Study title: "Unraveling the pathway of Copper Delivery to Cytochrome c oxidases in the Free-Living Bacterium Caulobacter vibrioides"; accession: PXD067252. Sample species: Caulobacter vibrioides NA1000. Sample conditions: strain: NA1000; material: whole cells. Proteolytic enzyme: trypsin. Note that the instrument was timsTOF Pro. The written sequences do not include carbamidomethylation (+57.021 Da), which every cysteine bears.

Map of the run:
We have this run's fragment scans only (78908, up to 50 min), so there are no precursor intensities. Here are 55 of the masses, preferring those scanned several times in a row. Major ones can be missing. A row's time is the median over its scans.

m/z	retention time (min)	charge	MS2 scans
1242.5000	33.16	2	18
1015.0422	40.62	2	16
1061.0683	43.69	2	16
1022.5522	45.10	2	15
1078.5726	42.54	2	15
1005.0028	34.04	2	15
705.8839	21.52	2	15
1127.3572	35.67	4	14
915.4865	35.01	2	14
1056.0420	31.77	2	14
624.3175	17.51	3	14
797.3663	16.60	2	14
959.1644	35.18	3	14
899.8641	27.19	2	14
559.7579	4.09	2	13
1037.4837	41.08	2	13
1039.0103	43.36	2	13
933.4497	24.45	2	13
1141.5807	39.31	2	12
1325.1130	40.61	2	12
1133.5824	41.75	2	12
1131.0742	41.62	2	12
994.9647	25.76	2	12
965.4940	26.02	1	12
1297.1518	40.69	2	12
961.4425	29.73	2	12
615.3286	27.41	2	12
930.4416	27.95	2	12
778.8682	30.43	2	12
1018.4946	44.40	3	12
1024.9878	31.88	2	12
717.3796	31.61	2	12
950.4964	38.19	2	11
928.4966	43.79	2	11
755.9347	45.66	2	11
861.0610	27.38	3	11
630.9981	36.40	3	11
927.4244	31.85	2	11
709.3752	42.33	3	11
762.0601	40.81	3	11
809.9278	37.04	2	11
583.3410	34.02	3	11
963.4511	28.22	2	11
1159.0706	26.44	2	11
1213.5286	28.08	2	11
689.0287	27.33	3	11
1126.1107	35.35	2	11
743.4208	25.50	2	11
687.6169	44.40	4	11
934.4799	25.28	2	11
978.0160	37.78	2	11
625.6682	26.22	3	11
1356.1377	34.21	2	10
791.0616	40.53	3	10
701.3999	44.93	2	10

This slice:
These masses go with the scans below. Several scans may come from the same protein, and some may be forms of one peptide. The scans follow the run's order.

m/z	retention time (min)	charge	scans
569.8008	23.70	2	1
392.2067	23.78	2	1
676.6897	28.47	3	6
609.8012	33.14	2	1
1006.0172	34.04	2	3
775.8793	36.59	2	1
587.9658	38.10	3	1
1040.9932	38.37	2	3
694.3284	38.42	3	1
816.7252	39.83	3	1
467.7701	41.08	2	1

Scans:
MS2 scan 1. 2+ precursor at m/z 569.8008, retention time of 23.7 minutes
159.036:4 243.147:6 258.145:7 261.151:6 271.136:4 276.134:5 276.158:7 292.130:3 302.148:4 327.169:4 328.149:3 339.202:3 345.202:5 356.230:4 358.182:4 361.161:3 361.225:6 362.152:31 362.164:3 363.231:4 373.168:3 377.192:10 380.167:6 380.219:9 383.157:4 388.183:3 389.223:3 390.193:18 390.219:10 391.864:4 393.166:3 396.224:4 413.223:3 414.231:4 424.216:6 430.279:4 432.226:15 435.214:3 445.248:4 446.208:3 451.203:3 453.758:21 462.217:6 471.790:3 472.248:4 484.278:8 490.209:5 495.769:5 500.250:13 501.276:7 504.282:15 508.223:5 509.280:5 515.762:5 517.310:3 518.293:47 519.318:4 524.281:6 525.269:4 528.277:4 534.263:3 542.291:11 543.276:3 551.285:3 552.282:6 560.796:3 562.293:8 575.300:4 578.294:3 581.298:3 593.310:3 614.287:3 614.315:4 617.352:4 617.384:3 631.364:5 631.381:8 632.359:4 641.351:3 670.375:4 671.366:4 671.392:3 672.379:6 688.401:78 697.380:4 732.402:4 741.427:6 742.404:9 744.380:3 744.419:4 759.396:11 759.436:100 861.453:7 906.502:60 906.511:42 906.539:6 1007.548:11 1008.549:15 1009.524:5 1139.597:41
Hits:
1. MTFAGIKNEK - near certain
Protein: Cytochrome c (CCNA_01268, A0A0H3C7Q4)
Explained peaks:
* 276.158 = y2
* 390.193 = y3
* 518.293 = y4
* 631.381 = y5
* 688.401 = y6
* 759.436 = y7
* 380.219 = y7++
* 906.502 = y8
* 453.758 = y8++
* 1007.548 = y9
* 504.282 = y9++
* 380.167 = b3
* 451.203 = b4
* 508.223 = b5
* 432.226 = b8++
* 258.145 = y2-H2O
* 373.168 = y3-NH3
* 501.276 = y4-NH3
* 671.366 = y6-NH3
* 741.427 = y7-H2O
* 742.404 = y7-NH3
* 445.248 = y8-NH3++
* 495.769 = y9-NH3++
* 362.152 = b3-H2O
* 490.209 = b5-H2O
* 560.796 = precursor-H2O++
* 243.147 = KN internal
* 276.134 = FAG internal
* 356.230 = IKN internal

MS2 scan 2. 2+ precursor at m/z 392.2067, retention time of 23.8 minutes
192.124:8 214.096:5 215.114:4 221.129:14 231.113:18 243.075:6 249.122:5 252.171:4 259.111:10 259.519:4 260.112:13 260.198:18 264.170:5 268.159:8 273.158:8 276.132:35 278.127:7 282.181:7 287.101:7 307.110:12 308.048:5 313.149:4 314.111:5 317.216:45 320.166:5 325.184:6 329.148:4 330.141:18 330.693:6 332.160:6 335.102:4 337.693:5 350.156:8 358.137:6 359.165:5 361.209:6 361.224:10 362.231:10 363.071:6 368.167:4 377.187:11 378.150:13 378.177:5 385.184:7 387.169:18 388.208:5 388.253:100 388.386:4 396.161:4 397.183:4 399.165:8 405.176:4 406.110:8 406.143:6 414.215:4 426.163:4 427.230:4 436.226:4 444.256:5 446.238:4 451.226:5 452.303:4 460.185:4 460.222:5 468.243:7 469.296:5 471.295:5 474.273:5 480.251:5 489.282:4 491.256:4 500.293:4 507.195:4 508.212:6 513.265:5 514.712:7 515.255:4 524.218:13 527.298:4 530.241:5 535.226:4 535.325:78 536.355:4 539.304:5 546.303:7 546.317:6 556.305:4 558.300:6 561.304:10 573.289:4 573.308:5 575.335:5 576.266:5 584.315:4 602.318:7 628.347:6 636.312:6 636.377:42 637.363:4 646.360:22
Hits:
1. M(ox)TFAGIK - near certain
Protein: Cytochrome c (CCNA_01268, A0A0H3C7Q4)
Explained peaks:
* 260.198 = y2
* 317.216 = y3
* 388.253 = y4
* 535.325 = y5
* 636.377 = y6
* 396.161 = b3
* 524.218 = b5
* 332.160 = b3-CH4SO
* 378.150 = b3-H2O
* 460.222 = b5-CH4SO
* 573.308 = b6-CH4SO
* 368.167 = a3
* 276.132 = FAG internal

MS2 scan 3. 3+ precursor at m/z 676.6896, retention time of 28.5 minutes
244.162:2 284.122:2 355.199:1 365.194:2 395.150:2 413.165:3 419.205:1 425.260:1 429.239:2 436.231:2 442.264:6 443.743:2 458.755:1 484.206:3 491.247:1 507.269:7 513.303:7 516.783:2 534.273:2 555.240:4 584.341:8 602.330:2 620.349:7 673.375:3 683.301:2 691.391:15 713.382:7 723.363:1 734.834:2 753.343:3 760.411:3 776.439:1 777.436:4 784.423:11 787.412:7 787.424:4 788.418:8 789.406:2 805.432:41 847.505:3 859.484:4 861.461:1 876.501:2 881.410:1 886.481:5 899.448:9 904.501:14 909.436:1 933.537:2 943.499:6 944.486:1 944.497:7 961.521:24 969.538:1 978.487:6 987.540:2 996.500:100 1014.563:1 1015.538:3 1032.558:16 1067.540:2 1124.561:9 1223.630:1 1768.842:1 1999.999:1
Hits:
1. QVHAALANVGAPDAEAAPTPK - near certain
Protein: ROS/MUCR transcriptional regulator MucR2 (mucR2, A0A0H3C684)
Explained peaks:
* 442.264 = y4
* 513.303 = y5
* 584.341 = y6
* 713.382 = y7
* 784.423 = y8
* 899.448 = y9
* 996.500 = y10
* 1067.540 = y11
* 534.273 = y11++
* 1124.561 = y12
* 1223.630 = y13
* 365.194 = b3
* 436.231 = b4
* 507.269 = b5
* 620.349 = b6
* 691.391 = b7
* 805.432 = b8
* 904.501 = b9
* 961.521 = b10
* 1032.558 = b11
* 516.783 = b11++
* 978.487 = y10-H2O
* 419.205 = b4-NH3
* 673.375 = b7-H2O
* 787.424 = b8-H2O
* 944.497 = b10-NH3
* 1015.538 = b11-NH3
* 777.436 = a8
* 876.501 = a9
* 413.165 = PDAE internal
* 484.206 = PDAEA internal
* 555.240 = PDAEAA internal

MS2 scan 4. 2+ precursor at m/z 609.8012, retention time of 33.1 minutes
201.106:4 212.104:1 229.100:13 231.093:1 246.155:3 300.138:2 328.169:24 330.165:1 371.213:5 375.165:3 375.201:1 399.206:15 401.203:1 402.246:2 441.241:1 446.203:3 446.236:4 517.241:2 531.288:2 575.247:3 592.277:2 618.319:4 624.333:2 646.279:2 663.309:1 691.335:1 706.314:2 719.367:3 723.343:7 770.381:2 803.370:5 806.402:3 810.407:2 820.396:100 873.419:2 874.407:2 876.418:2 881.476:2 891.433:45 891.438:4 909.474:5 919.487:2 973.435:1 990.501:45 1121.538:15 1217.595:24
Hits:
1. PMVAPNYAEAR - near certain
Protein: ROS/MUCR transcriptional regulator MucR2 (mucR2, A0A0H3C684)
Explained peaks:
* 246.155 = y2
* 375.201 = y3
* 446.236 = y4
* 723.343 = y6
* 820.396 = y7
* 891.433 = y8
* 990.501 = y9
* 1121.538 = y10
* 229.100 = b2
* 328.169 = b3
* 399.206 = b4
* 973.435 = b9
* 592.277 = y5-NH3
* 706.314 = y6-NH3
* 803.370 = y7-NH3
* 873.419 = y8-H2O
* 874.407 = y8-NH3
* 201.106 = a2
* 371.213 = a4
* 212.104 = PN internal
* 375.165 = PNY internal
* 446.203 = APNY internal
* 575.247 = PNYAE internal
* 646.279 = PNYAEA internal

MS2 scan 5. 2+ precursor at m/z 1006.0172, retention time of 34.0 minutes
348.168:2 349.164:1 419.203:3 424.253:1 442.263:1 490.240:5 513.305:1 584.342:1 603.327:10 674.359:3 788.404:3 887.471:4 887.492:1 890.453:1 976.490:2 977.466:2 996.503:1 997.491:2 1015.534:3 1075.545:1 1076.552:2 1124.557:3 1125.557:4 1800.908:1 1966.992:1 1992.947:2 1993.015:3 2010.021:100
Relative to scan 3, this peptide measures about 17.03 Da lighter. The peaks in common include that scan's y4, y5, y6, y10 and y12. Moved by the same mass: that scan's b3 to 348.168, b4 to 419.203, b5 to 490.240, b6 to 603.327, b7 to 674.359.
Hits:
1. (pyro)-QVHAALANVGAPDAEAAPTPK - near certain
Protein: ROS/MUCR transcriptional regulator MucR2 (mucR2, A0A0H3C684)
Explained peaks:
* 442.263 = y4
* 513.305 = y5
* 584.342 = y6
* 996.503 = y10
* 1124.557 = y12
* 1800.908 = y19
* 348.168 = b3
* 419.203 = b4
* 490.240 = b5
* 603.327 = b6
* 674.359 = b7
* 788.404 = b8
* 887.471 = b9
* 1015.534 = b11
* 424.253 = y4-H2O
* 997.491 = precursor-NH3++
* 1125.557 = y12 isotope

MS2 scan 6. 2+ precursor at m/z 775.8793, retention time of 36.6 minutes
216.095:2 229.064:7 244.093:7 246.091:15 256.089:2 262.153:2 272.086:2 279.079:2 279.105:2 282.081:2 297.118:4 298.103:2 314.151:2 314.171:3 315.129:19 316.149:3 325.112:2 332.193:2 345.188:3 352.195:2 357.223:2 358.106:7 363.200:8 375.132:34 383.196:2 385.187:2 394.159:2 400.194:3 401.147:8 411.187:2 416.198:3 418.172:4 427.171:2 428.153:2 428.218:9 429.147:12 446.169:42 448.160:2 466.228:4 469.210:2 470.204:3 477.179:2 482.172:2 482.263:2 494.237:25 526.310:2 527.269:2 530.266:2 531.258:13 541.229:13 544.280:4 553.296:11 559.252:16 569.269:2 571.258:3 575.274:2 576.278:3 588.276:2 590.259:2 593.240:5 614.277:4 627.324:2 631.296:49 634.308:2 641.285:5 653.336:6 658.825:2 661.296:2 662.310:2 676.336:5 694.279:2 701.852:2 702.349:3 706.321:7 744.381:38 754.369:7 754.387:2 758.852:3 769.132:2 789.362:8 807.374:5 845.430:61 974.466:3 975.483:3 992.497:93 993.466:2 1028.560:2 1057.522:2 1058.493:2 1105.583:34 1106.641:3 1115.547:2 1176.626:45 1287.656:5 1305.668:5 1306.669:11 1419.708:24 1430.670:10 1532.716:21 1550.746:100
Hits:
1. MNEALFTIHMTSR - near certain
Protein: Transmembrane protein (CCNA_00503, A0A0H3C3W3)
Explained peaks:
* 262.153 = y2
* 363.200 = y3
* 494.237 = y4
* 631.296 = y5
* 744.381 = y6
* 845.430 = y7
* 992.497 = y8
* 1105.583 = y9
* 553.296 = y9++
* 1176.626 = y10
* 1305.668 = y11
* 653.336 = y11++
* 1419.708 = y12
* 246.091 = b2
* 375.132 = b3
* 446.169 = b4
* 559.252 = b5
* 706.321 = b6
* 807.374 = b7
* 1057.522 = b9
* 345.188 = y3-H2O
* 614.277 = y5-NH3
* 975.483 = y8-NH3
* 544.280 = y9-H2O++
* 1287.656 = y11-H2O
* 701.852 = y12-NH3++
* 229.064 = b2-NH3
* 358.106 = b3-NH3
* 428.153 = b4-H2O
* 429.147 = b4-NH3
* 789.362 = b7-H2O
* 418.172 = a4
* 531.258 = a5
* 1550.746 = precursor
* 244.093 = NE internal
* 297.118 = NEA-H2O internal
* 314.171 = EAL internal
* 315.129 = NEA internal
* 702.349 = y12-NH3++ isotope

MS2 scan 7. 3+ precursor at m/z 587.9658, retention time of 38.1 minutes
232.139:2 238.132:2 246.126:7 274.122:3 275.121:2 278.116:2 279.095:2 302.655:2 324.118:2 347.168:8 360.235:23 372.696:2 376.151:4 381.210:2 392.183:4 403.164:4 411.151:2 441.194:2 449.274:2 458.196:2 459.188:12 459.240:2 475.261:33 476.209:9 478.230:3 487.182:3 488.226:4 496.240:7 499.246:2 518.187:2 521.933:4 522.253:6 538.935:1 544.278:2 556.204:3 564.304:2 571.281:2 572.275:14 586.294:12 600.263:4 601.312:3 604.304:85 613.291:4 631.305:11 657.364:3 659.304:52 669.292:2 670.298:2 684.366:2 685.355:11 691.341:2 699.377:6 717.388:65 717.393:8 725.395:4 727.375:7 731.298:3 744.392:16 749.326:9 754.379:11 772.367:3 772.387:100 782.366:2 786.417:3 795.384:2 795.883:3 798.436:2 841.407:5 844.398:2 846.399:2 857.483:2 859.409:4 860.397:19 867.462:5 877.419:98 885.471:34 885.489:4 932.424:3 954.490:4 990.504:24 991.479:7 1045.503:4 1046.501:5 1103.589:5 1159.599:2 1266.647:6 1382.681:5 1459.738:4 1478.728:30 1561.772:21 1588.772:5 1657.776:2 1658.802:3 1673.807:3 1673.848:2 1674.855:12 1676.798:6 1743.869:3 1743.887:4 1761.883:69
Hits:
1. SIT(-h2o)PDYLICLEDGRK - toss-up
2. S(-h2o)ITPDYLICLEDGRK - long shot
Protein: ROS/MUCR transcriptional regulator MucR2 (mucR2, A0A0H3C684)
Explained peaks under the best match:
* 360.235 = y3
* 475.261 = y4
* 238.132 = y4++
* 604.304 = y5
* 302.655 = y5++
* 717.388 = y6
* 877.419 = y7
* 990.504 = y8
* 1103.589 = y9
* 1266.647 = y10
* 691.341 = y11++
* 1478.728 = y12
* 1561.772 = y13
* 1674.855 = y14
* 381.210 = b4
* 496.240 = b5
* 659.304 = b6
* 772.387 = b7
* 885.471 = b8
* 1045.503 = b9
* 586.294 = y5-H2O
* 699.377 = y6-H2O
* 859.409 = y7-H2O
* 860.397 = y7-NH3
* 478.230 = b5-H2O
* 754.379 = b7-H2O
* 867.462 = b8-H2O
* 631.305 = a6
* 744.392 = a7
* 1761.883 = precursor
* 246.126 = IC-CO internal
* 274.122 = IC internal
* 279.095 = DY internal
* 376.151 = PDY internal
* 392.183 = DYL internal
* 403.164 = CLE internal
* 458.196 = EDGR internal
* 459.188 = T(-h2o)PDY internal
* 518.187 = CLED internal

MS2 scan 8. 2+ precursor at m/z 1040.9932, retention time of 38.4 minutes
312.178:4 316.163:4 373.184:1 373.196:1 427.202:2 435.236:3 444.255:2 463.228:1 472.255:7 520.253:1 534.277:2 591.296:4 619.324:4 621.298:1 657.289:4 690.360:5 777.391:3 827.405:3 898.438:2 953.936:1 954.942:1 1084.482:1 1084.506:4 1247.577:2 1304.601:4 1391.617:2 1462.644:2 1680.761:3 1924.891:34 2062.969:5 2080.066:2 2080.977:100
Hits:
1. GVPFAFASGYGEAGLTEDHR - near certain
Protein: Single domain receiver protein MrrA (mrrA, A0A0H3CCE3)
Explained peaks:
* 312.178 = y2
* 427.202 = y3
* 657.289 = y5
* 827.405 = y7
* 898.438 = y8
* 1084.506 = y10
* 1247.577 = y11
* 1304.601 = y12
* 1391.617 = y13
* 1462.644 = y14
* 1680.761 = y16
* 1924.891 = y18
* 472.255 = b5
* 619.324 = b6
* 690.360 = b7
* 777.391 = b8
* 953.936 = b19++
* 2080.977 = precursor

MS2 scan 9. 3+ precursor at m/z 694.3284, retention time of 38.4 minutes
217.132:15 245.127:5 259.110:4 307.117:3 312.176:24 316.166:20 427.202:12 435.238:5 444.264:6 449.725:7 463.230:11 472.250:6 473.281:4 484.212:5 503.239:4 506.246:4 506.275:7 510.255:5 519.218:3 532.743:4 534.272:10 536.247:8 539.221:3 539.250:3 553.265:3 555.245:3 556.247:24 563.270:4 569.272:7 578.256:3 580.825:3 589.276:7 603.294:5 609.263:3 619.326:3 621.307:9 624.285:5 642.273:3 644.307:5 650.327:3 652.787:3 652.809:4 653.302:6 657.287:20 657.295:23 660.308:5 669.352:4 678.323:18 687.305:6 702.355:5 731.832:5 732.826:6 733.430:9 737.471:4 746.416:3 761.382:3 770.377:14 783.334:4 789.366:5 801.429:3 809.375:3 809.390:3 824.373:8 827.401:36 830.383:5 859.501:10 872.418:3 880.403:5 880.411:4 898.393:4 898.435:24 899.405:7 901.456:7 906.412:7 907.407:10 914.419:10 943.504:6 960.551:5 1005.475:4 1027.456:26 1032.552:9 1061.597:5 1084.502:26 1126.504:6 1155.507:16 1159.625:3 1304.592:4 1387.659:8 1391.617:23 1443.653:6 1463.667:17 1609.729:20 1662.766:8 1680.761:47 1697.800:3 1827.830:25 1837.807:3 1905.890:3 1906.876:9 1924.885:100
Same neutral mass as scan 8, in a different charge state and at about the same time. The peaks in common include scan 8's y5, y7, y8, y10, y12, y13, y16 and y18.
Hits:
1. GVPFAFASGYGEAGLTEDHR - near certain
Protein: Single domain receiver protein MrrA (mrrA, A0A0H3CCE3)
Explained peaks:
* 312.176 = y2
* 427.202 = y3
* 556.247 = y4
* 657.295 = y5
* 770.377 = y6
* 827.401 = y7
* 898.435 = y8
* 449.725 = y8++
* 1084.502 = y10
* 624.285 = y11++
* 1304.592 = y12
* 1391.617 = y13
* 731.832 = y14++
* 1609.729 = y15
* 1680.761 = y16
* 1827.830 = y17
* 914.419 = y17++
* 1924.885 = y18
* 472.250 = b5
* 619.326 = b6
* 1906.876 = b19
* 539.221 = y4-NH3
* 809.390 = y7-H2O
* 687.305 = y13-H2O++
* 1662.766 = y16-H2O
* 444.264 = a5
* 217.132 = PF-CO internal
* 245.127 = PF internal
* 316.166 = PFA internal
* 534.272 = PFAFA internal
* 621.307 = PFAFAS internal

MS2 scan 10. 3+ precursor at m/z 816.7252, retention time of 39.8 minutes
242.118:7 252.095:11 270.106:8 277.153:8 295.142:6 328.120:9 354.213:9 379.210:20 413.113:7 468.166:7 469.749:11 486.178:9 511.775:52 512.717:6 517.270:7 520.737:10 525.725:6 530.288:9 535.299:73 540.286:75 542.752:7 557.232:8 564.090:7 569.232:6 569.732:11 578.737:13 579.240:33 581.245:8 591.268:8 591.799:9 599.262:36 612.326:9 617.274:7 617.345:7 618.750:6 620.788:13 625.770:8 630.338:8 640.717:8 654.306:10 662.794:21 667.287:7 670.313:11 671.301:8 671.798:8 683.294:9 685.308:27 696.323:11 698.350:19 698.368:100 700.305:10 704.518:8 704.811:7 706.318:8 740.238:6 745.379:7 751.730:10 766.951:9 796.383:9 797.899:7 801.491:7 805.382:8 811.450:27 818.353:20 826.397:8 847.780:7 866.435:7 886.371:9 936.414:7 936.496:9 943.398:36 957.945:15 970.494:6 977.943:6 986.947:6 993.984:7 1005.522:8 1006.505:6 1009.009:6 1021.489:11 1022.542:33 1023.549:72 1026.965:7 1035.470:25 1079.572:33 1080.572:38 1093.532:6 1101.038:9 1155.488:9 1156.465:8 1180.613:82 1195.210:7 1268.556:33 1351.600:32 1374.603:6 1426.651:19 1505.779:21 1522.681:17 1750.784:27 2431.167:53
Hits:
1. SCHTITEGGPDLTGPNLYGVFGR - near certain
Protein: Cytochrome c (CCNA_01268, A0A0H3C7Q4)
Explained peaks:
* 379.210 = y3
* 535.299 = y5
* 698.368 = y6
* 811.450 = y7
* 1022.542 = y9
* 511.775 = y9++
* 1079.572 = y10
* 540.286 = y10++
* 1180.613 = y11
* 1505.779 = y14
* 1101.038 = y21++
* 486.178 = b4
* 599.262 = b5
* 700.305 = b6
* 886.371 = b8
* 943.398 = b9
* 520.737 = b10++
* 1155.488 = b11
* 1268.556 = b12
* 685.308 = b13++
* 1426.651 = b14
* 1750.784 = b17
* 1035.470 = b20++
* 1005.522 = y9-NH3
* 866.435 = y17-NH3++
* 468.166 = b4-H2O
* 581.245 = b5-H2O
* 569.232 = b11-H2O++
* 625.770 = b12-H2O++
* 1351.600 = b13-H2O
* 704.811 = b14-H2O++
* 1026.965 = b20-NH3++
* 277.153 = LY internal
* 1080.572 = y10 isotope

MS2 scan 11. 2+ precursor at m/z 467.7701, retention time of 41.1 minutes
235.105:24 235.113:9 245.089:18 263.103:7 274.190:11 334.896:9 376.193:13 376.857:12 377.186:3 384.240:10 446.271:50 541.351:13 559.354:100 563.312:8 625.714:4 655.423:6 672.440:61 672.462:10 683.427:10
Hits:
1. DFLISALR - very likely
Protein: Conserved hypothetical membrane protein (CCNA_02984, A0A0H3CDL6)
Explained peaks:
* 446.271 = y4
* 559.354 = y5
* 672.440 = y6
* 263.103 = b2
* 541.351 = y5-H2O
* 245.089 = b2-H2O
* 235.105 = a2

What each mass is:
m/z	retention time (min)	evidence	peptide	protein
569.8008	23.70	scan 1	MTFAGIKNEK	Cytochrome c (A0A0H3C7Q4)
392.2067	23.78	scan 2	M(ox)TFAGIK	Cytochrome c (A0A0H3C7Q4)
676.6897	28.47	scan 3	QVHAALANVGAPDAEAAPTPK	mucR2
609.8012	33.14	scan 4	PMVAPNYAEAR	mucR2
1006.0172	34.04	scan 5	(pyro)-QVHAALANVGAPDAEAAPTPK	mucR2
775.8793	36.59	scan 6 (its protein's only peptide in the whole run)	MNEALFTIHMTSR	Transmembrane protein (A0A0H3C3W3) (rests on one peptide)
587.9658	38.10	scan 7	SIT(-h2o)PDYLICLEDGRK (site uncertain)	mucR2
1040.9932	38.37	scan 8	GVPFAFASGYGEAGLTEDHR	mrrA
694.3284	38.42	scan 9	GVPFAFASGYGEAGLTEDHR	mrrA
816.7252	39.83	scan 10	SCHTITEGGPDLTGPNLYGVFGR	Cytochrome c (A0A0H3C7Q4)
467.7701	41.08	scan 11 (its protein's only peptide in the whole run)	DFLISALR	Conserved hypothetical membrane protein (A0A0H3CDL6) (rests on one peptide)

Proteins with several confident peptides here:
- Scans 1, 2 and 10: 3 peptides of Cytochrome c (CCNA_01268, A0A0H3C7Q4). These scans cover residues 75-97 and 139-148 of its 168 residues.
- Scans 3, 4, 5 and 7: 3 peptides of ROS/MUCR transcriptional regulator MucR2 (mucR2, A0A0H3C684). These scans cover residues 35-55, 64-78 and 108-118 of its 139 residues.